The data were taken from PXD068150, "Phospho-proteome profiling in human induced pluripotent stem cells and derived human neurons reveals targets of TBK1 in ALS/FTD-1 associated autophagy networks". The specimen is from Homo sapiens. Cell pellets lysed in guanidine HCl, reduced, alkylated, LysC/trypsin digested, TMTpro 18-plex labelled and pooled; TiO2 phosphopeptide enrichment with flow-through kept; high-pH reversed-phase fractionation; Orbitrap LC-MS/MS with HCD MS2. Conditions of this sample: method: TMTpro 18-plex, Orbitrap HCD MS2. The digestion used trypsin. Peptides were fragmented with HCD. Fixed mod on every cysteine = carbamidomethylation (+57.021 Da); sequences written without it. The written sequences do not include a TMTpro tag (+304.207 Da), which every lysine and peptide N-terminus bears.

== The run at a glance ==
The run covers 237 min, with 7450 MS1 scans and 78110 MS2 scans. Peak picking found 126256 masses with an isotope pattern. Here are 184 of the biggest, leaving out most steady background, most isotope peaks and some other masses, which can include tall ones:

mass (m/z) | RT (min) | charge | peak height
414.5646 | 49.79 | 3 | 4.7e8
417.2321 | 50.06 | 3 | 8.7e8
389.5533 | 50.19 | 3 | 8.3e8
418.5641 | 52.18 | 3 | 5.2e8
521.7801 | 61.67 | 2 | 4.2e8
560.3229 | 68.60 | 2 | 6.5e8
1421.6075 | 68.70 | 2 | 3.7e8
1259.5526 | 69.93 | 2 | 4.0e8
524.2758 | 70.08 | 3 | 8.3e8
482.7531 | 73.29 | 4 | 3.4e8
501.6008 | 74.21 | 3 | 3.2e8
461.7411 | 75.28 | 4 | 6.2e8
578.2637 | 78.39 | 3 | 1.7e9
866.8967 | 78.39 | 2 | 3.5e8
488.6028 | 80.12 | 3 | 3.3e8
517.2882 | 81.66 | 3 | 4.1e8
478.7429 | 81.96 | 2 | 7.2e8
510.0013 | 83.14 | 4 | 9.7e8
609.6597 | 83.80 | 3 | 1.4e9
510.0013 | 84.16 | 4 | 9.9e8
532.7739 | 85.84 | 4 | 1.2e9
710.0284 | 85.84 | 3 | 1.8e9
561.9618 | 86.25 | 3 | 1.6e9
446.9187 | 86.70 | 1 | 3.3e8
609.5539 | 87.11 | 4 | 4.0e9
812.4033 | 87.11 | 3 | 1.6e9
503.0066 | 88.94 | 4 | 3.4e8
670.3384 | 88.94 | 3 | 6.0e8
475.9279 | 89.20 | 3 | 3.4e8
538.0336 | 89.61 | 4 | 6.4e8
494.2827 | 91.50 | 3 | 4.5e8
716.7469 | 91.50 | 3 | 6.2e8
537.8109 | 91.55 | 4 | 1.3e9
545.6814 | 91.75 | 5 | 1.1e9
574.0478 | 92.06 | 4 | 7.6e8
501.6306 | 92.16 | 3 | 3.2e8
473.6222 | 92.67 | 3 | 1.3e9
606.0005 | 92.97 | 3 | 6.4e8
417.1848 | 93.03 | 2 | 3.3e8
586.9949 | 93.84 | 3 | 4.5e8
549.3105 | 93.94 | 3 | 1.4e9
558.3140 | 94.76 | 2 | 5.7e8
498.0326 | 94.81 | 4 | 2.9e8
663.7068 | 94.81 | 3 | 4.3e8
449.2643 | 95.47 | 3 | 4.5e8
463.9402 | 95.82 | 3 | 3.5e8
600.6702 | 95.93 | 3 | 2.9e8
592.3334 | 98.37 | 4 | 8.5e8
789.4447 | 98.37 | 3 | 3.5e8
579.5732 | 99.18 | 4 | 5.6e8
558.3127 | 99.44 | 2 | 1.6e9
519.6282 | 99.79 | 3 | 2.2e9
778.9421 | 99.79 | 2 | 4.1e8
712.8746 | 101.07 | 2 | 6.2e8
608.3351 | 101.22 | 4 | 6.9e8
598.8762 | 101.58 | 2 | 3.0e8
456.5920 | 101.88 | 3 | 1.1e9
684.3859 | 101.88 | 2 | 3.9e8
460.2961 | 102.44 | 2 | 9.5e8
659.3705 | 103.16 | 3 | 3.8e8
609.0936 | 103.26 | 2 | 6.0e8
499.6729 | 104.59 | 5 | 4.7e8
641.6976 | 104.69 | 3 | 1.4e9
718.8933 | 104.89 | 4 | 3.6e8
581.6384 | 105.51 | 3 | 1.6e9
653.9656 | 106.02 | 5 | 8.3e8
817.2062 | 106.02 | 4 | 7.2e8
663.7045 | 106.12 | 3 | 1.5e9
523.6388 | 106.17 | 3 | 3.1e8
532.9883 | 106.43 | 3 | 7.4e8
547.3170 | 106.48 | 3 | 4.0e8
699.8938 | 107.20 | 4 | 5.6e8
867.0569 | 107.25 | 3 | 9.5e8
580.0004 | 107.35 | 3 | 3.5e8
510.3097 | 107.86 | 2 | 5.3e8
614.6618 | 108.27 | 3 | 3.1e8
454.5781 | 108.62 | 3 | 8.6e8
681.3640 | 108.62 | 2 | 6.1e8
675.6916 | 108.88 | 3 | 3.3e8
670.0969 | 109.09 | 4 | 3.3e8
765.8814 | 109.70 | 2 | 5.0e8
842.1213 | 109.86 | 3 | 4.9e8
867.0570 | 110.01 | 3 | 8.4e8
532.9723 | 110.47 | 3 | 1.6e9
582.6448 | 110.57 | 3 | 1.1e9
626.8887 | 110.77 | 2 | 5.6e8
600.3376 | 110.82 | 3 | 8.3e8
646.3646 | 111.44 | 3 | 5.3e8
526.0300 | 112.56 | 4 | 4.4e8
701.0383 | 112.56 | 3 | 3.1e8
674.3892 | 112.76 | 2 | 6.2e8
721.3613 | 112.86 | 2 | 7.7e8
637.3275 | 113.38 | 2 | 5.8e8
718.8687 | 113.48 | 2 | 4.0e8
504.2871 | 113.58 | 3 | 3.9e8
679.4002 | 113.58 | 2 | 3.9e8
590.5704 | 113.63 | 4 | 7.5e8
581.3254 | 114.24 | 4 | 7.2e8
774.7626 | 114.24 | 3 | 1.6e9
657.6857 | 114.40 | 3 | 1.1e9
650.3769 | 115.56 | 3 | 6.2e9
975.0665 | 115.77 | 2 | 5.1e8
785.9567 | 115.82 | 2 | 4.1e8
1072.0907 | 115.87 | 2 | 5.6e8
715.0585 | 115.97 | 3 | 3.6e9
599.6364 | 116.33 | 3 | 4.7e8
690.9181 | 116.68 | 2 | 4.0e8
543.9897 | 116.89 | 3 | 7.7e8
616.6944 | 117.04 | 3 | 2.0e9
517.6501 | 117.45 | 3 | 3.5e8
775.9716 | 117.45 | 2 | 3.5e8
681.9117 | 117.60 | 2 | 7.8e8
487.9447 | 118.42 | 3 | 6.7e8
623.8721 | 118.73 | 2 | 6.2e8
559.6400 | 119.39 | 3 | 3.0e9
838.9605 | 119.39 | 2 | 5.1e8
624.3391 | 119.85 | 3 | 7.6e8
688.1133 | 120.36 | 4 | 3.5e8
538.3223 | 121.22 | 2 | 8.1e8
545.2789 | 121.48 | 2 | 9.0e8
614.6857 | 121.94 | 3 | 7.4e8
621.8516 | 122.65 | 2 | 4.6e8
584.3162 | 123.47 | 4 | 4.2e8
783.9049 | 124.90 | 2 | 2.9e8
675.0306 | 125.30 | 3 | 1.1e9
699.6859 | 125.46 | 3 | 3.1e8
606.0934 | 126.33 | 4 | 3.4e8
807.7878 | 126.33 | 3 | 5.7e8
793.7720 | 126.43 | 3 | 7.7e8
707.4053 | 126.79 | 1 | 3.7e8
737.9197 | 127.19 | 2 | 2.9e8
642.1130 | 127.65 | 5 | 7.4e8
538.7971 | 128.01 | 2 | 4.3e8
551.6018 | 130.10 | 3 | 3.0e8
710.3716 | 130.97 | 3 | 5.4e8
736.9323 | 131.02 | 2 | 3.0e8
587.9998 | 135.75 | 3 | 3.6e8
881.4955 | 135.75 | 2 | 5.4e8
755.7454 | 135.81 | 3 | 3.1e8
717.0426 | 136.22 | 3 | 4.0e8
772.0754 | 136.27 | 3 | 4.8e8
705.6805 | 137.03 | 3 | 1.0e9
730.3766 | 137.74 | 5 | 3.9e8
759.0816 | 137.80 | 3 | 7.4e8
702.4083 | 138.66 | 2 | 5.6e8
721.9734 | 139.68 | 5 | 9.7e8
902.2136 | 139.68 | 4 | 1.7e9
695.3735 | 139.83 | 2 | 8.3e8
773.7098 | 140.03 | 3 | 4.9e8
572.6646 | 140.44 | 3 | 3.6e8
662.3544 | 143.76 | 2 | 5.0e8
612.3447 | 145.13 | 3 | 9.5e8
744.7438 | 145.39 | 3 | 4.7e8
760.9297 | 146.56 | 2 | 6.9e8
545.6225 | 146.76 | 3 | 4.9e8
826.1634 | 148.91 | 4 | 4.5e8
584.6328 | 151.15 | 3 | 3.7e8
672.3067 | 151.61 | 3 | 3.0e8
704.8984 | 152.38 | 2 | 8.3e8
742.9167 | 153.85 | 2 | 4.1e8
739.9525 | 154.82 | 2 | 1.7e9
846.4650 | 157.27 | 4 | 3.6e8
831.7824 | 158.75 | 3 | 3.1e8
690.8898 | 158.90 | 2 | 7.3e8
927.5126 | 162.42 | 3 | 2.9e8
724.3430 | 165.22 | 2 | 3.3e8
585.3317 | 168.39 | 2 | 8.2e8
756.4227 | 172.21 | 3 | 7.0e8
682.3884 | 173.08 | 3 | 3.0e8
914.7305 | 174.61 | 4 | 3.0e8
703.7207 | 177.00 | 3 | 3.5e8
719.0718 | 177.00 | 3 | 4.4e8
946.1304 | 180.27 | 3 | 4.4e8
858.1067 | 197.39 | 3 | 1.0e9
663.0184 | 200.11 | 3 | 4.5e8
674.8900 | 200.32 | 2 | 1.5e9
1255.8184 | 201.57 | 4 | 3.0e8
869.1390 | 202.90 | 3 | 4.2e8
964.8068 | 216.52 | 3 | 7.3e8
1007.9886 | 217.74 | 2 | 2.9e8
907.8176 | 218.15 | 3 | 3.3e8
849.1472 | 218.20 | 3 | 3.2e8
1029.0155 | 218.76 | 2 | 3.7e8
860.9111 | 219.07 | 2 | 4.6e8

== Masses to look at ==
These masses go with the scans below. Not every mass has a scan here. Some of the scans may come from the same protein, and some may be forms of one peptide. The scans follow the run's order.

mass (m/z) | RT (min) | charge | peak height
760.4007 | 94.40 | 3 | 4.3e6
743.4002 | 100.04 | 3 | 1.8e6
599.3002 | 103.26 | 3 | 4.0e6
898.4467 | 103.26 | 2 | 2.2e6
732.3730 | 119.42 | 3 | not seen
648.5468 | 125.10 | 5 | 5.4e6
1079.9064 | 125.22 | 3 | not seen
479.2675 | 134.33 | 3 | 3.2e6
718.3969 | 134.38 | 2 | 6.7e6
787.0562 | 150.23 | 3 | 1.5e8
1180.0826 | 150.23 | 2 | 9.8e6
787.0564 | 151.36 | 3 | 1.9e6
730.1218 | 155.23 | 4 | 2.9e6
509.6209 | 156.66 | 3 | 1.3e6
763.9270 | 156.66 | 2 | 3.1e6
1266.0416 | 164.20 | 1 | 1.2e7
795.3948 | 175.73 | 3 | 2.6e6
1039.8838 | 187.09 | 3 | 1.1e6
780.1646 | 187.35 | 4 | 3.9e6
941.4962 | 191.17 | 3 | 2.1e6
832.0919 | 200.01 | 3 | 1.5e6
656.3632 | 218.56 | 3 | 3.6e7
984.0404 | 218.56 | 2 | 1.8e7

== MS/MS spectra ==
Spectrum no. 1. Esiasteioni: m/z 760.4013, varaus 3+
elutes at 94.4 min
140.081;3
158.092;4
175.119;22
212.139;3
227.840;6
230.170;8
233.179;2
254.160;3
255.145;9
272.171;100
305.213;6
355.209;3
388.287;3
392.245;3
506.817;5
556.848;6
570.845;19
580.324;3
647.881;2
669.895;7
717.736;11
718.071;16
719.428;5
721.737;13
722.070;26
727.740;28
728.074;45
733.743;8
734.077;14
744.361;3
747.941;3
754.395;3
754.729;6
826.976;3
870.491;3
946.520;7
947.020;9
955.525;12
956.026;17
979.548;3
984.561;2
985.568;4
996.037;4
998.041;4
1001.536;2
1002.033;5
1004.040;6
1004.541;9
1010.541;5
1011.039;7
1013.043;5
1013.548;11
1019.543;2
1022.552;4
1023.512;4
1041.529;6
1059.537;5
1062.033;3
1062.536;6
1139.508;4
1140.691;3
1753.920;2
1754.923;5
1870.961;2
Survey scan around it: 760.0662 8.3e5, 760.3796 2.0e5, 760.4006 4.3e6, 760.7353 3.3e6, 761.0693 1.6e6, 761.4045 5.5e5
Peak annotations:
158.092 y1-NH3
175.119 y1
254.160 y2-H2O
255.145 y2-NH3
272.171 y2
305.213 whole tag
355.209 y3-H3PO4
392.245 b1
506.817 b4²⁺
570.845 b5²⁺
580.324 b3
669.895 b7²⁺
719.428 b8²⁺
727.740 prec-H3PO4³⁺
728.074 prec-H3PO4³⁺ isotope
744.361 y8-H3PO4
747.941 b9²⁺
754.395 prec-H2O³⁺
754.729 prec-NH3³⁺
826.976 b11²⁺
870.491 b12²⁺
955.525 b14-H3PO4²⁺
956.026 b14-H3PO4²⁺ isotope
1041.529 y11-H3PO4
1139.508 y11
1140.691 b5
Possible peptides:
1. SSTKQPTVGGTSST(ph)PR: 95%
Protein: AT-rich interactive domain-containing protein 2 (ARID2, Q68CP9)

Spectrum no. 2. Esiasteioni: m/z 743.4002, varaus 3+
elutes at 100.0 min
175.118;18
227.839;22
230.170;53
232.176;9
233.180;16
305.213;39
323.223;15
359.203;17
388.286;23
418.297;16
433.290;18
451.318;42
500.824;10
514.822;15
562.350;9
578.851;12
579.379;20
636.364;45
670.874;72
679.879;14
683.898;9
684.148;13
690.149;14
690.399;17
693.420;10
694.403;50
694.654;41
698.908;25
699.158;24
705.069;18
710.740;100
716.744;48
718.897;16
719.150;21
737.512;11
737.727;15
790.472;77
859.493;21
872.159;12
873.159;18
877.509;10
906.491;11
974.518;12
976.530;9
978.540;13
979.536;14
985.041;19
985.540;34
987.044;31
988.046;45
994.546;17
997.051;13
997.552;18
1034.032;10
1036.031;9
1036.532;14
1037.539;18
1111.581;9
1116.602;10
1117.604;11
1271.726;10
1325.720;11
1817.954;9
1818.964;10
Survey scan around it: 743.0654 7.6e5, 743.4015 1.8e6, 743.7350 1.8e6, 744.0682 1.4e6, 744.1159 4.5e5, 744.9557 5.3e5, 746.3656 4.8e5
Peak annotations:
305.213 whole tag
433.290 b2²⁺
451.318 y1
514.822 b3²⁺
562.350 y2-NH3
578.851 b4²⁺
579.379 y2
636.364 b5²⁺
670.874 b6-H3PO4²⁺
693.420 y3
710.740 prec-H3PO4³⁺
737.512 b1
737.727 prec-NH3³⁺
790.472 y4
859.493 y5-H3PO4
974.518 y6-H3PO4
1271.726 b5
Possible peptides:
1. KQYQDS(ph)PNQK: 99%
Protein: m7GpppN-mRNA hydrolase (DCP2, Q8IU60)

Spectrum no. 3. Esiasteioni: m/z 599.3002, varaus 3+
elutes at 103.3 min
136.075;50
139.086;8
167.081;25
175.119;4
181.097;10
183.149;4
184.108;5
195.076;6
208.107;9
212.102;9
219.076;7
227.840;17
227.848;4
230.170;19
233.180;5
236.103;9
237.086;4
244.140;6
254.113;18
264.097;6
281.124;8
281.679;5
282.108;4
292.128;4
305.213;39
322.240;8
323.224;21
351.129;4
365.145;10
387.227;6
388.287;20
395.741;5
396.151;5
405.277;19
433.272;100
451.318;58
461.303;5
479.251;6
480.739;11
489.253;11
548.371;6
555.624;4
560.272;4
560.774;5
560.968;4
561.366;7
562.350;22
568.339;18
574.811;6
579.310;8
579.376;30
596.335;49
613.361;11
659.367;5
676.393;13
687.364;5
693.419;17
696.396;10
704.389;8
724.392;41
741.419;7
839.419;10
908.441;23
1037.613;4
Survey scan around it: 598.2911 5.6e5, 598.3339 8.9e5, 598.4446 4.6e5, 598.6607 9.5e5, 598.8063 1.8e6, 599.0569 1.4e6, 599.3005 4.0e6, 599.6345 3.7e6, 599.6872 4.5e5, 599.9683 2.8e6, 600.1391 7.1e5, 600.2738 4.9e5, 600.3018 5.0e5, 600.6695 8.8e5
Compared with scan 2, the neutral mass is about 432.30 Da lighter. The peaks in common include scan 2's y1, y2 and y3. Moved by the same mass: scan 2's b5 to 839.419 (b4 here).
Peak annotations:
136.075 immonium Y
184.108 internal-PN-CO
212.102 internal-PN
281.679 y2-NH3²⁺
292.128 internal-YQ
305.213 whole tag
387.227 y4-NH3²⁺
395.741 y4²⁺
405.277 a1
433.272 b1
451.318 y1
561.366 y2-H2O
562.350 y2-NH3
568.339 a2
579.310 b2-NH3
579.376 y2
596.335 b2
676.393 y3-NH3
693.419 y3
696.396 a3
724.392 b3
839.419 b4
908.441 b5-H3PO4
Possible peptides:
1. QYQDS(ph)PNQK: 99%
Protein: m7GpppN-mRNA hydrolase (DCP2, Q8IU60)

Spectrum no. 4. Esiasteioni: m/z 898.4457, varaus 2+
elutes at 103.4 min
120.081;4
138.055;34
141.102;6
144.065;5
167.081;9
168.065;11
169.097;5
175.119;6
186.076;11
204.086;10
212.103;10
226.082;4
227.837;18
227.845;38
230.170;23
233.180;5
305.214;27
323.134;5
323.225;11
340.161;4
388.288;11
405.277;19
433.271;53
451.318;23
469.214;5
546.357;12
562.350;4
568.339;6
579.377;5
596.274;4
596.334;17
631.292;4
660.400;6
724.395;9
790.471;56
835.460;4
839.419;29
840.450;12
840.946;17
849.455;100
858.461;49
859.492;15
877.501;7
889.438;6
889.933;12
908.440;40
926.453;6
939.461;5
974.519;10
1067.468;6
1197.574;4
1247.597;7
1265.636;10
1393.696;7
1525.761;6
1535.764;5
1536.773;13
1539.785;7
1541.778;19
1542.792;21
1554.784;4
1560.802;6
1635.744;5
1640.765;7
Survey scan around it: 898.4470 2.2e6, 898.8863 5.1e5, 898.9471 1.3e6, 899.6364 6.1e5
Same neutral mass as scan 3, at another charge and at about the same time. The peaks in common include that scan's b1, b2, b3, b4, y1 and y2.
Peak annotations:
212.103 internal-PN
305.214 whole tag
340.161 internal-PNQ
405.277 a1
433.271 b1
451.318 y1
562.350 y2-NH3
568.339 a2
579.377 y2
596.334 b2
724.395 b3
790.471 y4
839.419 b4
849.455 prec-H3PO4²⁺
859.492 y5-H3PO4
889.438 prec-H2O²⁺
889.933 prec-NH3²⁺
908.440 b5-H3PO4
939.461 y5-H2O
974.519 y6-H3PO4
1247.597 b8-H3PO4
1265.636 y8-H3PO4
Possible peptides:
1. QYQDS(ph)PNQK: 99%
Protein: m7GpppN-mRNA hydrolase (DCP2, Q8IU60)

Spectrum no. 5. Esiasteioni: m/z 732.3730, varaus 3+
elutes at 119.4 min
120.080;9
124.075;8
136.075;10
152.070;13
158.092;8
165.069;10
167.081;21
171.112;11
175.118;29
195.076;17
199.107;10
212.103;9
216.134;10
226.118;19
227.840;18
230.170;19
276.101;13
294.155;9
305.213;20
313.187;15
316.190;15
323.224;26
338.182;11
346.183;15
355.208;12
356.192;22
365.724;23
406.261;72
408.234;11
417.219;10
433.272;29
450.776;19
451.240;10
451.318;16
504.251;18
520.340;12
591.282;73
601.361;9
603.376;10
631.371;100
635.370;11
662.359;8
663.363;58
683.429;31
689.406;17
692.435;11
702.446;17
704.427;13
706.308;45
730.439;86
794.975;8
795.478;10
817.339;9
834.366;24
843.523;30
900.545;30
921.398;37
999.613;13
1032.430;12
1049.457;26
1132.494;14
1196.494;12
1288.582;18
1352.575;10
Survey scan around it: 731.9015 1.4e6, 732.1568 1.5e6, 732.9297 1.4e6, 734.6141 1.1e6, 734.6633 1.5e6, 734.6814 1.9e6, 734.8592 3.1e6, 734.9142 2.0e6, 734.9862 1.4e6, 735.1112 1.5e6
Peak annotations:
158.092 y1-NH3
171.112 internal-IG
175.118 y1
226.118 internal-PQ
276.101 internal-M(ox)Q
305.213 whole tag
346.183 y3
406.261 b1
417.219 y4
504.251 y5
591.282 y6
603.376 a3
631.371 b3
702.446 a4
706.308 y7
730.439 b4
817.339 y8-NH3
834.366 y8
843.523 b5
900.545 b6
921.398 y9
999.613 b7
1032.430 y10-NH3
1049.457 y10
1132.494 y11-CH4SO
1196.494 y11
1288.582 y13-CH4SO
1352.575 y13
Possible peptides:
1. TPQVIGVM(ox)QSQN(deam)SSAGNR: 99%
Protein: Cleavage and polyadenylation specificity factor subunit 4 (CPSF4, O95639)

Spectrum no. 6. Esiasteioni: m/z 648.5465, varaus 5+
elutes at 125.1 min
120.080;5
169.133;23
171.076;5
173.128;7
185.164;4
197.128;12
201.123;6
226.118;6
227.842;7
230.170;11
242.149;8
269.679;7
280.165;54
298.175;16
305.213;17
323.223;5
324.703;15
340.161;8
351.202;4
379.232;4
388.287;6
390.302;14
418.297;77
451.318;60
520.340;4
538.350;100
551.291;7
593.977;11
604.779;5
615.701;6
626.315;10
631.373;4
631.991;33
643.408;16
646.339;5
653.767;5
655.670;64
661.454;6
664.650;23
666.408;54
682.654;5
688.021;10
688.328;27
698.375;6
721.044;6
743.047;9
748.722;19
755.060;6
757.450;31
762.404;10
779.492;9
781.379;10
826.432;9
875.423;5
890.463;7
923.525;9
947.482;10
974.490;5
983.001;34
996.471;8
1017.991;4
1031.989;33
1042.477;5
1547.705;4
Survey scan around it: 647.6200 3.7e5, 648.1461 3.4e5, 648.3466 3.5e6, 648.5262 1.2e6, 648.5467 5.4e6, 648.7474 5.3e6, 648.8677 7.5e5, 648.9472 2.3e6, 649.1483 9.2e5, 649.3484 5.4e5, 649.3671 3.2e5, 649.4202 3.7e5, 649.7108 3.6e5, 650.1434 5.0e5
Peak annotations:
169.133 internal-PV-CO
173.128 internal-VT-CO
197.128 internal-PV
201.123 internal-VT
226.118 internal-PQ
242.149 internal-IQ
269.679 y2²⁺
280.165 internal-PVT-H2O
298.175 internal-PVT
305.213 whole tag
324.703 y3-H2O²⁺
340.161 internal-PQN
390.302 a1
418.297 b1
451.318 y1
520.340 y2-H2O
538.350 y2
643.408 b3
664.650 b14³⁺
666.408 y3
688.328 b15³⁺
698.375 b10-H3PO4²⁺
757.450 b4
762.404 b11-H3PO4²⁺
779.492 y4
826.432 b12-H3PO4²⁺
875.423 b12²⁺
890.463 b13-H3PO4²⁺
923.525 b6-H3PO4
947.482 b14-H3PO4²⁺
983.001 b15-H3PO4²⁺
996.471 b14²⁺
1031.989 b15²⁺
Possible peptides:
1. IPQNPS(ph)PHTHQQQNAPVTVIQSK with an M+1 precursor: 95%
Protein: AT-rich interactive domain-containing protein 2 (ARID2, Q68CP9)

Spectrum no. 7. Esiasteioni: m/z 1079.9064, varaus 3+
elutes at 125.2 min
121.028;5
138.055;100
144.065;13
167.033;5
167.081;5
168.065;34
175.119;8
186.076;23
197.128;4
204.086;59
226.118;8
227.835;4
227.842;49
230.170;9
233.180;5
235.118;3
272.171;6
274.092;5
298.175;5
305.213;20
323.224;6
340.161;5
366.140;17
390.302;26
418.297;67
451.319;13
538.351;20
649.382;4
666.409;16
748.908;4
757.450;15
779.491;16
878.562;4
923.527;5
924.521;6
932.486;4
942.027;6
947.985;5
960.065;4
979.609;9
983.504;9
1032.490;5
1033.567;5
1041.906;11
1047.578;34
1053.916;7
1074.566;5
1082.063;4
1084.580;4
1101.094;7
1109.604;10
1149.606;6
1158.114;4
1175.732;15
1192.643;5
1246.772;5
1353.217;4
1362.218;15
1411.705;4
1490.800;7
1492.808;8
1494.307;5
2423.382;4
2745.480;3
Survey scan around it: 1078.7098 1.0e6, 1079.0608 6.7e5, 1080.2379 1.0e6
Peak annotations:
298.175 internal-PVT
305.213 whole tag
340.161 internal-PQN
390.302 a1
418.297 b1
451.319 y1
538.351 y2
649.382 y3-NH3
666.409 y3
757.450 b4
779.491 y4
878.562 y5
923.527 b6-H3PO4
979.609 y6
1175.732 y8
1246.772 y9
Possible peptides:
1. IPQNPS(ph)PHTHQQQNAPVTVIQSK: 85%
2. IPQNPSPHT(ph)HQQQNAPVTVIQSK: 15%
These differ only in where the modification sits.
Protein: AT-rich interactive domain-containing protein 2 (ARID2, Q68CP9)

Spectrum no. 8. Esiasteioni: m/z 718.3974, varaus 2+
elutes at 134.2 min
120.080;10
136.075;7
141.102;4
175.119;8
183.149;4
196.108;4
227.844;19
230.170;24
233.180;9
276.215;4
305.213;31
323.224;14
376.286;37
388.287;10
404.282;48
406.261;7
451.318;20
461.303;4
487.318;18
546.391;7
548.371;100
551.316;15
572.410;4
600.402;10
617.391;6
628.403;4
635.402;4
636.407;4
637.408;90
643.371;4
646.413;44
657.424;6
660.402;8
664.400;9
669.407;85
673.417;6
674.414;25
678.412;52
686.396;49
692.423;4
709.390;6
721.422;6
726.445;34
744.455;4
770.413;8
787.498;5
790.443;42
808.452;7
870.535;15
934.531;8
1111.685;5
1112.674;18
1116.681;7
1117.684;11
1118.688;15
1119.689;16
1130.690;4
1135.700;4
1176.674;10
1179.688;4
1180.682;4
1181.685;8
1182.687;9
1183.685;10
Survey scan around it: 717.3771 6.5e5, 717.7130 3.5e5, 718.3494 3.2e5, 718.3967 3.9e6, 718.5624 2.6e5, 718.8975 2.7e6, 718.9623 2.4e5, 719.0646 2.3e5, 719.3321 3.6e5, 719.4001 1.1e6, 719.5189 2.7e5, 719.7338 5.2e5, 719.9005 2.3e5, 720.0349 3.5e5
Peak annotations:
305.213 whole tag
376.286 a1
404.282 b1
451.318 y1
487.318 b2-CH4SO
548.371 y2
551.316 b2
600.402 b3-CH4SO
617.391 y3-H3PO4
636.407 a3
657.424 b4-CH4SO
664.400 b3
669.407 prec-H3PO4²⁺
674.414 y4-H3PO4
686.396 prec-CH4SO²⁺
709.390 prec-H2O²⁺
721.422 b4
787.498 y5-H3PO4
790.443 b5-H3PO4
934.531 y6-H3PO4
Possible peptides:
1. VM(ox)IGS(ph)PK: 99%
Protein: Tensin-3 (TNS3, Q68CZ2)

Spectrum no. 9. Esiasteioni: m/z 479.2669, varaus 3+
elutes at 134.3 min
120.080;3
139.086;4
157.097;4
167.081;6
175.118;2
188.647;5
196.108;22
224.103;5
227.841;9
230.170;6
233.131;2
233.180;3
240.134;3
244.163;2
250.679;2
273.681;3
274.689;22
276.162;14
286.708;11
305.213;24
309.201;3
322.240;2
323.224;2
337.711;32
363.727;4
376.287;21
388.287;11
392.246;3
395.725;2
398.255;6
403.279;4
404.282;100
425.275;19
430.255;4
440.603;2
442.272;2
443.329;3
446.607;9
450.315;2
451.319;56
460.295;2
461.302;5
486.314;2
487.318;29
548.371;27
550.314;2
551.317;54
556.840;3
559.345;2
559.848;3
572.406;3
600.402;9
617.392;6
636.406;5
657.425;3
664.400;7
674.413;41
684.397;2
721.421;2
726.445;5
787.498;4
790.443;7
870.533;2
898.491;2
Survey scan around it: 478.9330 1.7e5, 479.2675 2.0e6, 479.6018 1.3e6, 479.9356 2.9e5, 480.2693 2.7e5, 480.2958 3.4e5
The same neutral mass as scan 8, at another charge and at about the same time. Shared peaks include that scan's b1, b2, b3, b4, y1 and y2.
Peak annotations:
274.689 y2²⁺
305.213 whole tag
309.201 y3-H3PO4²⁺
337.711 y4-H3PO4²⁺
376.287 a1
404.282 b1
446.607 prec-H3PO4³⁺
451.319 y1
487.318 b2-CH4SO
548.371 y2
551.317 b2
600.402 b3-CH4SO
617.392 y3-H3PO4
636.406 a3
657.425 b4-CH4SO
664.400 b3
674.413 y4-H3PO4
721.421 b4
787.498 y5-H3PO4
790.443 b5-H3PO4
Possible peptides:
1. VM(ox)IGS(ph)PK: 99%
Protein: Tensin-3 (TNS3, Q68CZ2)

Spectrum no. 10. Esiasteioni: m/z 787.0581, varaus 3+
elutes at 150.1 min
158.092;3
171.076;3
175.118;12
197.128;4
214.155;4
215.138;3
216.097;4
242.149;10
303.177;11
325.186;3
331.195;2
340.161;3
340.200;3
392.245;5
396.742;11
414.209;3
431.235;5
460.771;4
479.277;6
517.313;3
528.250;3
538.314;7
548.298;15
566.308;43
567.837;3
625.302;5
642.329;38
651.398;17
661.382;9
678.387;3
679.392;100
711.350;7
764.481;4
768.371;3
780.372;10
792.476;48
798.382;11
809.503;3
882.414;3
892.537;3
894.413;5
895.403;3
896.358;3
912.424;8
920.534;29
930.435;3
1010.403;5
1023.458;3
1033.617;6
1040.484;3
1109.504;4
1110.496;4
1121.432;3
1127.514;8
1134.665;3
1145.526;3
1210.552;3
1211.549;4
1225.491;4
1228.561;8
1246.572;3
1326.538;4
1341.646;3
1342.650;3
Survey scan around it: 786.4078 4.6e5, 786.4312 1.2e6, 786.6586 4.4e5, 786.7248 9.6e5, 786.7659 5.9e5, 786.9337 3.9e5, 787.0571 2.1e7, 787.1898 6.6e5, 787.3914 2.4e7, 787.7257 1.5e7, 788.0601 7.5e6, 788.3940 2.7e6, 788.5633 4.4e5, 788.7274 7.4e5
Peak annotations:
158.092 y1-NH3
175.118 y1
197.128 internal-LT-H2O
214.155 internal-IQ-CO
215.138 internal-LT
216.097 internal-SQ
242.149 internal-IQ
303.177 y2
340.161 internal-PNQ
392.245 b1
414.209 y3-NH3
431.235 y3
479.277 b2
528.250 y4-NH3
538.314 a3
548.298 b3-H2O
566.308 b3
625.302 y5-NH3
642.329 y5
651.398 a4
661.382 b4-H2O
679.392 b4
711.350 y6-H3PO4
764.481 a5
792.476 b5
798.382 y7-H3PO4
892.537 a6
896.358 y7
912.424 y8-H3PO4
920.534 b6
1010.403 y8
1033.617 b7
1040.484 y9-H3PO4
1121.432 y9-NH3
1127.514 y10-H3PO4
1134.665 b8
1225.491 y10
1228.561 y11-H3PO4
1326.538 y11
1341.646 y12-H3PO4
1342.650 y12-H3PO4 isotope
Possible peptides:
1. SSSLIQLTSQNSS(ph)PNQQR: 95%
Protein: Cleavage and polyadenylation specificity factor subunit 4 (CPSF4, O95639)

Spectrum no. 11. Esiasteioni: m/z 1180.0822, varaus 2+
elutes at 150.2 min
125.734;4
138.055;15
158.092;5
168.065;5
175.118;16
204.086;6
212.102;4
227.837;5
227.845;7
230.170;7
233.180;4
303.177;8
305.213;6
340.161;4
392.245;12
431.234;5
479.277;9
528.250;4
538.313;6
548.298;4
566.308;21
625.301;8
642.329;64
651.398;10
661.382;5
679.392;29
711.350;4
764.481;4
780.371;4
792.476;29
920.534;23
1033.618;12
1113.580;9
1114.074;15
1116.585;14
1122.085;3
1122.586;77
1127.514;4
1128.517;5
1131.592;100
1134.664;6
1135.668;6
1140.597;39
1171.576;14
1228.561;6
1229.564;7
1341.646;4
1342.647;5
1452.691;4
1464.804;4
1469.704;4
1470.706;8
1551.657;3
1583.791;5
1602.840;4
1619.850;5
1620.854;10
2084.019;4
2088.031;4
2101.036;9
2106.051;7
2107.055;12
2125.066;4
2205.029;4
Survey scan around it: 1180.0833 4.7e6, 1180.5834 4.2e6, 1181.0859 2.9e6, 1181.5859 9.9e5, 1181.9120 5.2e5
The same neutral mass as scan 10, in a different charge state and at about the same time. Recurring here: scan 10's b5, b6, b7, b8, y1, y2, y3 and y5.
Peak annotations:
158.092 y1-NH3
175.118 y1
212.102 internal-PN
303.177 y2
305.213 whole tag
340.161 internal-PNQ
392.245 b1
431.234 y3
479.277 b2
528.250 y4-NH3
538.313 a3
548.298 b3-H2O
566.308 b3
625.301 y5-NH3
642.329 y5
651.398 a4
661.382 b4-H2O
679.392 b4
711.350 y6-H3PO4
764.481 a5
792.476 b5
920.534 b6
1033.618 b7
1127.514 y10-H3PO4
1128.517 y10-H3PO4 isotope
1134.664 b8
1135.668 b8 isotope
1228.561 y11-H3PO4
1229.564 y11-H3PO4 isotope
1341.646 y12-H3PO4
1342.647 y12-H3PO4 isotope
1469.704 y13-H3PO4
1619.850 b13-H3PO4
Possible peptides:
1. SSSLIQLTSQNSS(ph)PNQQR: 98%
Protein: Cleavage and polyadenylation specificity factor subunit 4 (CPSF4, O95639)

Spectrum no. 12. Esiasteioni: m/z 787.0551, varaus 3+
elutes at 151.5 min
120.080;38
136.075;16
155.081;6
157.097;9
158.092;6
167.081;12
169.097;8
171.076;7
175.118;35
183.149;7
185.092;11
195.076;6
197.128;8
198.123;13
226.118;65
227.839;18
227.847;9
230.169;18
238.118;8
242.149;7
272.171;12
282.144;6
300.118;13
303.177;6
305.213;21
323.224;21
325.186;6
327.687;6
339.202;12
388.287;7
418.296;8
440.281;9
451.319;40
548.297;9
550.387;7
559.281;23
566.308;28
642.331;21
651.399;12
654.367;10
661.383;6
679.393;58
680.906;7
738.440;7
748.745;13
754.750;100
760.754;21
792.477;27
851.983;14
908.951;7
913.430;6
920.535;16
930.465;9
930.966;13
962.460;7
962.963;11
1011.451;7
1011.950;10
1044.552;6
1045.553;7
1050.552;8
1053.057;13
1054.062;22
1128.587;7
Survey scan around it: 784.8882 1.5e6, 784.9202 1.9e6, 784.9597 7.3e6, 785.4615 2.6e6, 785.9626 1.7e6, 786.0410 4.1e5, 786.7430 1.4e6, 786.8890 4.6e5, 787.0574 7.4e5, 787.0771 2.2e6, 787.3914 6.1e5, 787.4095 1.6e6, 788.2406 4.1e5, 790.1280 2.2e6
Same neutral mass as scan 11, in a different charge state. Shared peaks include that scan's b3, b4, b5, b6, y1, y2 and y5.
Peak annotations:
158.092 y1-NH3
175.118 y1
303.177 y2
305.213 whole tag
548.297 b3-H2O
566.308 b3
642.331 y5
651.399 a4
661.383 b4-H2O
679.393 b4
792.477 b5
920.535 b6
Possible peptides:
1. SSSLIQLTSQNSS(ph)PNQQR: 65%
2. SSSLIQLTSQNS(ph)SPNQQR: 10%
3. SSSLIQLTS(ph)QNSSPNQQR: 5%
4. SSSLIQLT(ph)SQNSSPNQQR: 5%
These differ only in where the modification sits.
Protein: Cleavage and polyadenylation specificity factor subunit 4 (CPSF4, O95639)

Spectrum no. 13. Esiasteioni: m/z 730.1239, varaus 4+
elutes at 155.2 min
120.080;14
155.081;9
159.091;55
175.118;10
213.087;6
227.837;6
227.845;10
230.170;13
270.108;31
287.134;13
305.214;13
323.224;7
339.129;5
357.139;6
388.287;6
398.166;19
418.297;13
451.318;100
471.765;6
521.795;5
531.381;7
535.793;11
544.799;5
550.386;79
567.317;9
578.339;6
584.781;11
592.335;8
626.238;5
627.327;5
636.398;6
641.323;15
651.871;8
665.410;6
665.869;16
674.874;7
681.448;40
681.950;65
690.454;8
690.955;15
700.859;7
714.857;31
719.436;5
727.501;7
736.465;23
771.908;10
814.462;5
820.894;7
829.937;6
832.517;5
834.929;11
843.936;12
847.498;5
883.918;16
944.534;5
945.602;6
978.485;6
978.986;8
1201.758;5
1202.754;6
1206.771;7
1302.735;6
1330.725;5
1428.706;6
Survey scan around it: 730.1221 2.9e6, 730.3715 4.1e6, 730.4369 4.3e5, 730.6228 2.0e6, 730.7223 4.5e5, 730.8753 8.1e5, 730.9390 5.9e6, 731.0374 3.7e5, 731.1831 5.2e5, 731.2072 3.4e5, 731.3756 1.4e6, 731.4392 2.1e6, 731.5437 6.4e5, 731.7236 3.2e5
Peak annotations:
120.080 immonium F
155.081 internal-PG
159.091 immonium W
213.087 internal-PD
270.108 internal-PDG
305.214 whole tag
357.139 internal-PDGS
398.166 internal-PGDQ
451.318 y1
471.765 b5-H3PO4²⁺
535.793 b6-H3PO4²⁺
550.386 y2
567.317 y7²⁺
584.781 b6²⁺
592.335 b7-H3PO4²⁺
641.323 b7²⁺
665.869 b8-H3PO4²⁺
714.857 b8²⁺
719.436 y3-NH3
736.465 y3
771.908 b10-H3PO4²⁺
814.462 b4-H3PO4
820.894 b10²⁺
843.936 b12-H3PO4²⁺
847.498 y4-NH3
883.918 b12-H2O²⁺
978.485 b15-H3PO4²⁺
978.986 b15-H3PO4²⁺ isotope
1330.725 b8-H3PO4
1428.706 b8
Possible peptides:
1. FRHS(ph)QQLFPDGSPGDQWVK: 99%
Protein: m7GpppN-mRNA hydrolase (DCP2, Q8IU60)

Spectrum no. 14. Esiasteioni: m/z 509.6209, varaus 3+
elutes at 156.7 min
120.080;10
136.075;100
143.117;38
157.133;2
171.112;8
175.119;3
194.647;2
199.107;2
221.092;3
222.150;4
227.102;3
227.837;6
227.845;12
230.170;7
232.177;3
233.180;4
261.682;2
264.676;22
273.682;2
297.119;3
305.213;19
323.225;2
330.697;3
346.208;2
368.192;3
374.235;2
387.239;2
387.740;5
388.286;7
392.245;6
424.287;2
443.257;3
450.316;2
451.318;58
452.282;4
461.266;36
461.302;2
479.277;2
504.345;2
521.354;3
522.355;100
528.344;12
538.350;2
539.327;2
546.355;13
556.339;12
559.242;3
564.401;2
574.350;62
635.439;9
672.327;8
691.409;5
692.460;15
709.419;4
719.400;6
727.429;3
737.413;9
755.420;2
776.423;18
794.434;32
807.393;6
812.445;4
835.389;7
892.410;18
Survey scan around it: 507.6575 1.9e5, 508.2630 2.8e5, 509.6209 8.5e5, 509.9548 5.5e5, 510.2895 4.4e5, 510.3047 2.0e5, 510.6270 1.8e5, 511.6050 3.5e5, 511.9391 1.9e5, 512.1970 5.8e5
Peak annotations:
136.075 immonium Y
143.117 internal-GI-CO
171.112 internal-GI
221.092 internal-YG
261.682 y2²⁺
305.213 whole tag
392.245 b1
451.318 y1
461.266 b2-H3PO4
504.345 y2-H2O
522.355 y2
559.242 b2
574.350 b3-H3PO4
635.439 y3
672.327 b3
692.460 y4
737.413 b4-H3PO4
794.434 b5-H3PO4
807.393 a4
835.389 b4
892.410 b5
Possible peptides:
1. SS(ph)LYGIAK: 98%
Protein: DENN domain-containing protein 4C (DENND4C, Q5VZ89)

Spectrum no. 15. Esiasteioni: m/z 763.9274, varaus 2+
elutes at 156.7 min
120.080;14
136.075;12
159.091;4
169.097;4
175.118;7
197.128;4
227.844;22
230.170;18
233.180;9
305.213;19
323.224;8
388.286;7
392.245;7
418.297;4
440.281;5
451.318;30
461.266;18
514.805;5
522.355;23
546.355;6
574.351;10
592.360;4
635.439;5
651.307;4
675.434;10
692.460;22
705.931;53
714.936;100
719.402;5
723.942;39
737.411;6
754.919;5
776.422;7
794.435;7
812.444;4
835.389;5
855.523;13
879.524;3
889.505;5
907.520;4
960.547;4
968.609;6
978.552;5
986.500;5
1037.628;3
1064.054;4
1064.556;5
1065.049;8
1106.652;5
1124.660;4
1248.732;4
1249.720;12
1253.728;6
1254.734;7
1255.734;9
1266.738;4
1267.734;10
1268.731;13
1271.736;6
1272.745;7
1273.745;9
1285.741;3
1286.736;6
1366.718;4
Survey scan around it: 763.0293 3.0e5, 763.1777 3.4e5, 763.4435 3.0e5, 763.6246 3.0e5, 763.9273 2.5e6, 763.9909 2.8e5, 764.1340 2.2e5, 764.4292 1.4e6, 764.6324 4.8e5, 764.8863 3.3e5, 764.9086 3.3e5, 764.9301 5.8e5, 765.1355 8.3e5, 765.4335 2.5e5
The same neutral mass as scan 14, at another charge and at about the same time. Recurring here: that scan's b1, b4, y1, y2, y3 and y4.
Peak annotations:
136.075 immonium Y
305.213 whole tag
392.245 b1
451.318 y1
461.266 b2-H3PO4
522.355 y2
574.351 b3-H3PO4
635.439 y3
675.434 y4-NH3
692.460 y4
714.936 prec-H3PO4²⁺
737.411 b4-H3PO4
754.919 prec-H2O²⁺
794.435 b5-H3PO4
835.389 b4
855.523 y5
907.520 b6-H3PO4
968.609 y6
978.552 b7-H3PO4
1037.628 y7-H3PO4
Possible peptides:
1. SS(ph)LYGIAK: 98%
Protein: DENN domain-containing protein 4C (DENND4C, Q5VZ89)

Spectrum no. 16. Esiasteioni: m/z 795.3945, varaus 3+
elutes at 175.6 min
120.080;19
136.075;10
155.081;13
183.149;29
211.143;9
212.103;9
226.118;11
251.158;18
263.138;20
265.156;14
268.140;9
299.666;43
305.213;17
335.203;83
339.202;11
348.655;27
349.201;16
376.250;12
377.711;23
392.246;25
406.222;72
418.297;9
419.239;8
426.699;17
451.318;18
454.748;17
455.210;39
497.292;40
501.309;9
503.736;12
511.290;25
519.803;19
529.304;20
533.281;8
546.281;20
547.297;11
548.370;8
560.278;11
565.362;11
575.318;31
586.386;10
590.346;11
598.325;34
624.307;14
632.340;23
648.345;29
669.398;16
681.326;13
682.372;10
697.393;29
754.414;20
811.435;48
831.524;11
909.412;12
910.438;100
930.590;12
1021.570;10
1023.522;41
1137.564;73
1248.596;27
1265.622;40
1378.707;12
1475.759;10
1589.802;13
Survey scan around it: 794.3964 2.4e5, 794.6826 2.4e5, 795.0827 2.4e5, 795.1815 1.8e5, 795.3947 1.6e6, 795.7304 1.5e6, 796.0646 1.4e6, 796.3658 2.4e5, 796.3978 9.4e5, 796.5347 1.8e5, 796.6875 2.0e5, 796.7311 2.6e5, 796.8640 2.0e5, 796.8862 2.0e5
Peak annotations:
120.080 immonium F
155.081 internal-GP
183.149 internal-PL-CO
211.143 internal-PL
212.103 internal-GGP
263.138 y2
265.156 b2²⁺
299.666 b3-H3PO4²⁺
305.213 whole tag
339.202 internal-PLQ
348.655 b3²⁺
349.201 b4-H3PO4²⁺
377.711 b5-H3PO4²⁺
392.246 b1
406.222 b6-H3PO4²⁺
419.239 y3
426.699 b5²⁺
454.748 b7-H3PO4²⁺
455.210 b6²⁺
501.309 a2
503.736 b7²⁺
511.290 b2-H2O
529.304 b2
533.281 internal-FTQR
547.297 y4
560.278 b8²⁺
575.318 b9-H3PO4²⁺
598.325 b3-H3PO4
624.307 b9²⁺
632.340 b10-H3PO4²⁺
648.345 y5
681.326 b10²⁺
697.393 b4-H3PO4
754.414 b5-H3PO4
811.435 b6-H3PO4
909.412 b6
910.438 y7
1021.570 b8-H3PO4
1023.522 y8
1137.564 y9
1248.596 y10-NH3
1265.622 y10
1378.707 y11
1475.759 y12
1589.802 y14
Possible peptides:
1. SHS(ph)VGGPLQNIDFTQRPF: 99%
Protein: DENN domain-containing protein 4C (DENND4C, Q5VZ89)

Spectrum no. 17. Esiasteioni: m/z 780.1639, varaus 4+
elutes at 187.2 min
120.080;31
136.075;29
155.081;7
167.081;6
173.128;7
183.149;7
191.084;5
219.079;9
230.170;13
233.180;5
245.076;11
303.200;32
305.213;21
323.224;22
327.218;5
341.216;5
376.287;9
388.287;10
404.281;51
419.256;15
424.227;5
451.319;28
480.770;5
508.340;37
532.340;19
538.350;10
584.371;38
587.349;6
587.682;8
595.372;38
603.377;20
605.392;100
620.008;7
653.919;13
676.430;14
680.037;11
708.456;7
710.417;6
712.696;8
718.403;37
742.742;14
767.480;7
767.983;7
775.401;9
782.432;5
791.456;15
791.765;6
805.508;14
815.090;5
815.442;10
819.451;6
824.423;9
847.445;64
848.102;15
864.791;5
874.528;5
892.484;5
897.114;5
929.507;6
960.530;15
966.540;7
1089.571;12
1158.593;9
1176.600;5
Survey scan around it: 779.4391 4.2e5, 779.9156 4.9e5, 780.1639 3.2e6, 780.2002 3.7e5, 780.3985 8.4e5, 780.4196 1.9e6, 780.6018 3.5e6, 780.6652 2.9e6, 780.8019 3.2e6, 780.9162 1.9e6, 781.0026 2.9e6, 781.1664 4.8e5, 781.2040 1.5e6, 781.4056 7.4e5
Peak annotations:
136.075 immonium Y
305.213 whole tag
419.256 b1
451.319 y1
532.340 b2
538.350 y2
595.372 y3
603.377 b3
653.919 y7-H3PO4²⁺
708.456 y4
718.403 b4
767.480 y9-H3PO4²⁺
767.983 y9-H3PO4²⁺ isotope
805.508 y5
819.451 a5
847.445 b5
874.528 y6-H3PO4
960.530 b6
1089.571 b7
1158.593 b8-H2O
1176.600 b8
Possible peptides:
1. NLADEIESYM(ox)NLKS(ph)PLGSK: 99%
Protein: DENN domain-containing protein 4C (DENND4C, Q5VZ89)

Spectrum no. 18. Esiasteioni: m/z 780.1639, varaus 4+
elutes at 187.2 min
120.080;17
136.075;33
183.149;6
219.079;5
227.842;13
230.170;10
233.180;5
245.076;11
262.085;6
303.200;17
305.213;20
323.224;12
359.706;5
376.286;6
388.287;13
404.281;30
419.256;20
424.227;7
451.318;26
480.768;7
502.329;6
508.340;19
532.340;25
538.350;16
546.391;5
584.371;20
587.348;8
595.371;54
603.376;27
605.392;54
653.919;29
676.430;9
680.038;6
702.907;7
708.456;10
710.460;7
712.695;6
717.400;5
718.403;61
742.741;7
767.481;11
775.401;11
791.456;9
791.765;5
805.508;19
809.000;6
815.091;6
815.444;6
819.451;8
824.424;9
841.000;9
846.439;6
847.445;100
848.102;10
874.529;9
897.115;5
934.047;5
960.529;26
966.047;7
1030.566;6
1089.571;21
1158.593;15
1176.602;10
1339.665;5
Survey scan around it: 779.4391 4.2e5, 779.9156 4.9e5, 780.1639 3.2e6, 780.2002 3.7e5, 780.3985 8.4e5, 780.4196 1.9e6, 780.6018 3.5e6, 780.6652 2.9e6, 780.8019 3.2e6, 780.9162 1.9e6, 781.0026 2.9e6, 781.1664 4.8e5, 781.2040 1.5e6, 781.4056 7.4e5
The same precursor as scan 17 and at about the same time. Shared peaks include scan 17's b6, b7, b8, y1, y2, y3, y4 and y5.
Peak annotations:
136.075 immonium Y
245.076 internal-DE
262.085 internal-M(ox)N
305.213 whole tag
419.256 b1
451.318 y1
532.340 b2
538.350 y2
546.391 internal-LK
595.371 y3
603.376 b3
653.919 y7-H3PO4²⁺
702.907 y7²⁺
708.456 y4
710.460 y8-H3PO4²⁺
718.403 b4
767.481 y9-H3PO4²⁺
805.508 y5
819.451 a5
841.000 y10-H3PO4²⁺
847.445 b5
874.529 y6-H3PO4
960.529 b6
966.047 y12-H3PO4²⁺
1030.566 y13-H3PO4²⁺
1089.571 b7
1158.593 b8-H2O
1176.602 b8
1339.665 b9
Possible peptides:
1. NLADEIESYM(ox)NLKS(ph)PLGSK: 99%
Protein: DENN domain-containing protein 4C (DENND4C, Q5VZ89)

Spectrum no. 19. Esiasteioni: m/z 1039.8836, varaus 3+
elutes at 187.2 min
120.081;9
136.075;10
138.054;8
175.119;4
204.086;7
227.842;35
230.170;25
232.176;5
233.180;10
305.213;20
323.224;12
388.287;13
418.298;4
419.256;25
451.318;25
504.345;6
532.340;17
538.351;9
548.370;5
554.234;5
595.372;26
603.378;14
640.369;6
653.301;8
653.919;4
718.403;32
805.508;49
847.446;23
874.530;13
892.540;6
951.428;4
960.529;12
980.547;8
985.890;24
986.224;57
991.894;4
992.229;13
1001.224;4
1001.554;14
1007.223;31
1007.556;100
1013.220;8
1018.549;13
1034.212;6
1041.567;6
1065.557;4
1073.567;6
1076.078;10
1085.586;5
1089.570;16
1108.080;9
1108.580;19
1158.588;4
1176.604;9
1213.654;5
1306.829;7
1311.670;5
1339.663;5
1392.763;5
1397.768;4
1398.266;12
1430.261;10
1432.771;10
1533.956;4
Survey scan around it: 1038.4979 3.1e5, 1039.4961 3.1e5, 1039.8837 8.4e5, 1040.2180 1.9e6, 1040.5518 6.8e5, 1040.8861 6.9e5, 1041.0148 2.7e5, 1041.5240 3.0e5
Same neutral mass as scan 17, in a different charge state and at about the same time. Shared peaks include scan 17's b5, b6, b7, b8, y1, y2, y3 and y5.
Peak annotations:
136.075 immonium Y
305.213 whole tag
419.256 b1
451.318 y1
504.345 a2
532.340 b2
538.351 y2
595.372 y3
603.378 b3
653.919 y7-H3PO4²⁺
718.403 b4
805.508 y5
847.446 b5
874.530 y6-H3PO4
960.529 b6
1007.223 prec-H3PO4³⁺
1007.556 prec-H3PO4³⁺ isotope
1018.549 prec-CH4SO³⁺
1034.212 prec-NH3³⁺
1073.567 b13²⁺
1089.570 b7
1108.080 b14-H3PO4²⁺
1108.580 b14-H3PO4²⁺ isotope
1158.588 b8-H2O
1176.604 b8
1306.829 y7-H3PO4
1311.670 a9
1339.663 b9
1533.956 y9-H3PO4
Possible peptides:
1. NLADEIESYM(ox)NLKS(ph)PLGSK: 99%
Protein: DENN domain-containing protein 4C (DENND4C, Q5VZ89)

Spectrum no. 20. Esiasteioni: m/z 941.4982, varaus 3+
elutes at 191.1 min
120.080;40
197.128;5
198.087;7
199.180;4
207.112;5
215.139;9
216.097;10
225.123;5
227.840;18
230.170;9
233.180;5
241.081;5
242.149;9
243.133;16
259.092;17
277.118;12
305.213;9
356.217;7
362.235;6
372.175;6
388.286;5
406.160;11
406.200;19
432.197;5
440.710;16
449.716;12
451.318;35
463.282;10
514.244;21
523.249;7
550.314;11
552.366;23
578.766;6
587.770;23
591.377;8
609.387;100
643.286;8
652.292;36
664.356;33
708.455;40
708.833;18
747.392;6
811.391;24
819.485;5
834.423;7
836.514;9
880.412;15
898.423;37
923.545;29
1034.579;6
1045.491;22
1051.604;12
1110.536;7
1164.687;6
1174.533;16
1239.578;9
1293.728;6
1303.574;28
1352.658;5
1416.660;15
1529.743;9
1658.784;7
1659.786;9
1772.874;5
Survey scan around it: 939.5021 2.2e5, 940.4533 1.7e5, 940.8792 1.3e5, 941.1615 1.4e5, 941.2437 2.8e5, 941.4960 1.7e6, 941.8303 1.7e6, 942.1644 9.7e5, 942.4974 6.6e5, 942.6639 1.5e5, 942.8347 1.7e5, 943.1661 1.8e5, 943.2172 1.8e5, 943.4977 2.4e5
Peak annotations:
120.080 immonium F
198.087 internal-QS-H2O
215.139 internal-EL-CO
216.097 internal-QS
225.123 internal-EL-H2O
241.081 internal-EE-H2O
242.149 internal-LQ
243.133 internal-EL
259.092 internal-EE
277.118 internal-FE
305.213 whole tag
356.217 internal-ELL
362.235 b1
372.175 internal-EEL
406.160 internal-FEE
451.318 y1
463.282 b2
550.314 b3
552.366 y2
591.377 y3-H2O
609.387 y3
664.356 b4
708.455 y4
747.392 b5-CH4SO
811.391 b5
819.485 y5-NH3
834.423 b6-CH4SO
836.514 y5
880.412 b6-H2O
898.423 b6
923.545 y6
1034.579 y7-NH3
1045.491 b7
1051.604 y7
1110.536 b8-CH4SO
1164.687 y8
1174.533 b8
1239.578 b9-CH4SO
1293.728 y9
1303.574 b9
1352.658 b10-CH4SO
1416.660 b10
1529.743 b11
1658.784 b12
1659.786 b12 isotope
Possible peptides:
1. GTSNM(ox)SFEELLELQSQVGTK: 99%
Protein: Ribosomal RNA processing protein 36 homolog (RRP36, Q96EU6)

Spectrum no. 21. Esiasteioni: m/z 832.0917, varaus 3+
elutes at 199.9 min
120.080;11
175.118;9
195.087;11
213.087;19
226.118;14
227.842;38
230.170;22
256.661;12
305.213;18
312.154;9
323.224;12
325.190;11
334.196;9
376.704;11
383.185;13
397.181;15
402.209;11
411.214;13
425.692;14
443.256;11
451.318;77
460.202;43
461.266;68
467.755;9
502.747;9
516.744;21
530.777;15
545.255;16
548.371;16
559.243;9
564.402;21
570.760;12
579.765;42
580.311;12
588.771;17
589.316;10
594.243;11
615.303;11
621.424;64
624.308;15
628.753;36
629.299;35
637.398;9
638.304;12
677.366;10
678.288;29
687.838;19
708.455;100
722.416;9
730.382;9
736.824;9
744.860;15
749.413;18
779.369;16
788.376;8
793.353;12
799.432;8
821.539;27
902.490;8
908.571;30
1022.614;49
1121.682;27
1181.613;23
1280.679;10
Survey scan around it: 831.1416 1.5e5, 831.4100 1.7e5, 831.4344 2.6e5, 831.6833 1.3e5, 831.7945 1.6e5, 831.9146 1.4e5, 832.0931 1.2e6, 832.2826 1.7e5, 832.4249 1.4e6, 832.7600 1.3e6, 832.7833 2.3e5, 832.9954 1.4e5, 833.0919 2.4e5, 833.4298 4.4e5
Peak annotations:
195.087 internal-HG
305.213 whole tag
376.704 b5-H3PO4²⁺
397.181 b4²⁺
425.692 b5²⁺
451.318 y1
460.202 b6-H3PO4²⁺
461.266 b2-H3PO4
516.744 b7-H3PO4²⁺
545.255 b8-H3PO4²⁺
559.243 b2
564.402 y2
588.771 b9-H3PO4²⁺
594.243 b8²⁺
621.424 y3
628.753 b9-H2O²⁺
638.304 b10-H3PO4²⁺
678.288 b10-H2O²⁺
687.838 b11-H3PO4²⁺
708.455 y4
736.824 b11²⁺
744.860 b12-H3PO4²⁺
788.376 b13-H3PO4²⁺
793.353 b4
799.432 prec-H3PO4³⁺
821.539 y5
908.571 y6
1022.614 y7
1121.682 y8
Possible peptides:
1. SS(ph)PHGS(ph)LGSVVNSLSGLK: 50%
2. S(ph)SPHGS(ph)LGSVVNSLSGLK: 45%
These differ only in where the modification sits.
Protein: DENN domain-containing protein 4C (DENND4C, Q5VZ89)

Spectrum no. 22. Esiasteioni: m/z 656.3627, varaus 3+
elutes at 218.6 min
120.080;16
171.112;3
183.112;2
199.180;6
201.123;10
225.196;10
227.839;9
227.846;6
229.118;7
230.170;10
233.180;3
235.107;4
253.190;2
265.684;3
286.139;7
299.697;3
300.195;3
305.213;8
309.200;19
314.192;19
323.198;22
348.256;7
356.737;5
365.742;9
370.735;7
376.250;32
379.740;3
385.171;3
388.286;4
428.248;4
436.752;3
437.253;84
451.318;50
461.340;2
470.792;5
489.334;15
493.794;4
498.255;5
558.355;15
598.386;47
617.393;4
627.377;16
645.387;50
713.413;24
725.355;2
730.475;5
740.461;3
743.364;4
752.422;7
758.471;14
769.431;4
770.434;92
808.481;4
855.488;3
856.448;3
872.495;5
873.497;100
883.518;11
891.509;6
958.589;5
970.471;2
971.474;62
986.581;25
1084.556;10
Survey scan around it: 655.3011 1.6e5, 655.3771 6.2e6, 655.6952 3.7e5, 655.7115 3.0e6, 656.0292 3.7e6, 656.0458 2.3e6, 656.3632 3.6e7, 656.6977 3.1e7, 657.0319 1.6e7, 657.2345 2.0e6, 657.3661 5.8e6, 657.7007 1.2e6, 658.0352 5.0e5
Peak annotations:
120.080 immonium F
171.112 internal-LG
183.112 internal-SL-H2O
201.123 internal-SL
229.118 internal-LD
286.139 internal-LGD
299.697 y2²⁺
305.213 whole tag
348.256 a1
376.250 b1
451.318 y1
461.340 a2
489.334 b2
558.355 b3-H3PO4
598.386 y2
645.387 b4-H3PO4
713.413 y3
725.355 b4-H2O
743.364 b4
752.422 y4-H2O
758.471 b5-H3PO4
770.434 y4
856.448 b5
873.497 b6-H3PO4
883.518 y5
971.474 b6
986.581 b7-H3PO4
1084.556 b7
Possible peptides:
1. AIS(ph)SLDLLGDFK: 90%
2. AISS(ph)LDLLGDFK: 5%
These differ only in where the modification sits.
Protein: Protein Shroom4 (SHROOM4, Q9ULL8)

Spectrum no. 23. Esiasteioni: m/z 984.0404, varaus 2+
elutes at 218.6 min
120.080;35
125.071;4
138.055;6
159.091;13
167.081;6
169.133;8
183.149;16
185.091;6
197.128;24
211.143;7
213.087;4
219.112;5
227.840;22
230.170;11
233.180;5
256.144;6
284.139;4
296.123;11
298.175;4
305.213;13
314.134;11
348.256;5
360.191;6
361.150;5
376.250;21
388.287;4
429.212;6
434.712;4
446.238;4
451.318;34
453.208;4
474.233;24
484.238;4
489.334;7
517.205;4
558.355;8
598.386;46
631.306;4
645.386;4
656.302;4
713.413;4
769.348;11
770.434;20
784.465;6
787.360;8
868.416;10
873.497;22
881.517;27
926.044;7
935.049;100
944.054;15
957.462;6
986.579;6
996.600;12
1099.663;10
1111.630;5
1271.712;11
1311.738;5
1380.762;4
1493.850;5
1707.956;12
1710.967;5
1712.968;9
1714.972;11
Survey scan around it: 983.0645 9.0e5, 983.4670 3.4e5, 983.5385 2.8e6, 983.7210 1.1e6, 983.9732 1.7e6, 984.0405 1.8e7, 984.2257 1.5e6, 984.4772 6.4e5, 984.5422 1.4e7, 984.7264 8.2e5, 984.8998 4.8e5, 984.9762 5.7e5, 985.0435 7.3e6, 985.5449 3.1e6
The same neutral mass as scan 22, at another charge and at about the same time. The peaks in common include scan 22's b1, b2, y1, y2, y3 and y4.
Peak annotations:
120.080 immonium F
305.213 whole tag
348.256 a1
376.250 b1
451.318 y1
489.334 b2
558.355 b3-H3PO4
598.386 y2
645.386 b4-H3PO4
713.413 y3
770.434 y4
873.497 b6-H3PO4
935.049 prec-H3PO4²⁺
986.579 b7-H3PO4
996.600 y6
1099.663 b8-H3PO4
1111.630 y7
1271.712 b10-H3PO4
1311.738 y9
1380.762 y10-H3PO4
1493.850 y11-H3PO4
Possible peptides:
1. AIS(ph)SLDLLGDFK: 95%
Protein: Protein Shroom4 (SHROOM4, Q9ULL8)

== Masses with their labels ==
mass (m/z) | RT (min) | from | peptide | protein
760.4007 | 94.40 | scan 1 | SSTKQPTVGGTSST(ph)PR | ARID2
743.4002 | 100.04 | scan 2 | KQYQDS(ph)PNQK | DCP2
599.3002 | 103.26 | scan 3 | QYQDS(ph)PNQK | DCP2
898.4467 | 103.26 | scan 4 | QYQDS(ph)PNQK | DCP2
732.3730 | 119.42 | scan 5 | TPQVIGVM(ox)QSQN(deam)SSAGNR | CPSF4
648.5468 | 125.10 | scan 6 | IPQNPS(ph)PHTHQQQNAPVTVIQSK with an M+1 precursor | ARID2
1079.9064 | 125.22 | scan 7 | IPQNPS(ph)PHTHQQQNAPVTVIQSK (site uncertain) | ARID2
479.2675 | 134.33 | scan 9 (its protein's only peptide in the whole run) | VM(ox)IGS(ph)PK | TNS3 (rests on one peptide)
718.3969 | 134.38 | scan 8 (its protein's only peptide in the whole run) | VM(ox)IGS(ph)PK | TNS3 (rests on one peptide)
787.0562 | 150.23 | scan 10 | SSSLIQLTSQNSS(ph)PNQQR | CPSF4
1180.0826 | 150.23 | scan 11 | SSSLIQLTSQNSS(ph)PNQQR | CPSF4
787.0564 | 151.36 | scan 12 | SSSLIQLTSQNSS(ph)PNQQR (site uncertain) | CPSF4
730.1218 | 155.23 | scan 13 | FRHS(ph)QQLFPDGSPGDQWVK | DCP2
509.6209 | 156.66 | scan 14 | SS(ph)LYGIAK | DENND4C
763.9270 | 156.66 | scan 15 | SS(ph)LYGIAK | DENND4C
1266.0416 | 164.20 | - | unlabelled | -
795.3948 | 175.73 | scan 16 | SHS(ph)VGGPLQNIDFTQRPF | DENND4C
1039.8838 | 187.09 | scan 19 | NLADEIESYM(ox)NLKS(ph)PLGSK | DENND4C
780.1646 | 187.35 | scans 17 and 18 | NLADEIESYM(ox)NLKS(ph)PLGSK | DENND4C
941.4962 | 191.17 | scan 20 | GTSNM(ox)SFEELLELQSQVGTK | RRP36
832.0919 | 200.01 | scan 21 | SS(ph)PHGS(ph)LGSVVNSLSGLK (site uncertain) | DENND4C
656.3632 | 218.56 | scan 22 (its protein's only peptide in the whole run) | AIS(ph)SLDLLGDFK (site uncertain) | SHROOM4 (rests on one peptide)
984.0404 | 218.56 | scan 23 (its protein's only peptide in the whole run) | AIS(ph)SLDLLGDFK | SHROOM4 (rests on one peptide)

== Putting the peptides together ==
- Scans 1, 6 and 7: 2 peptides of AT-rich interactive domain-containing protein 2 (ARID2, Q68CP9). These scans cover residues 684-706 and 1713-1728 of its 1835 residues.
- Scans 2, 3, 4 and 13: 3 peptides of m7GpppN-mRNA hydrolase (DCP2, Q8IU60). These scans cover residues 273-291 and 324-333 of its 420 residues.
- Scans 5, 10, 11 and 12: 2 peptides of Cleavage and polyadenylation specificity factor subunit 4 (CPSF4, O95639). These scans cover residues 200-235 of its 269 residues.
- Scans 14, 15, 16, 17, 18, 19 and 21: 4 peptides of DENN domain-containing protein 4C (DENND4C, Q5VZ89). These scans cover residues 1183-1190, 1231-1249, 1332-1349 and 1638-1655 of its 1909 residues.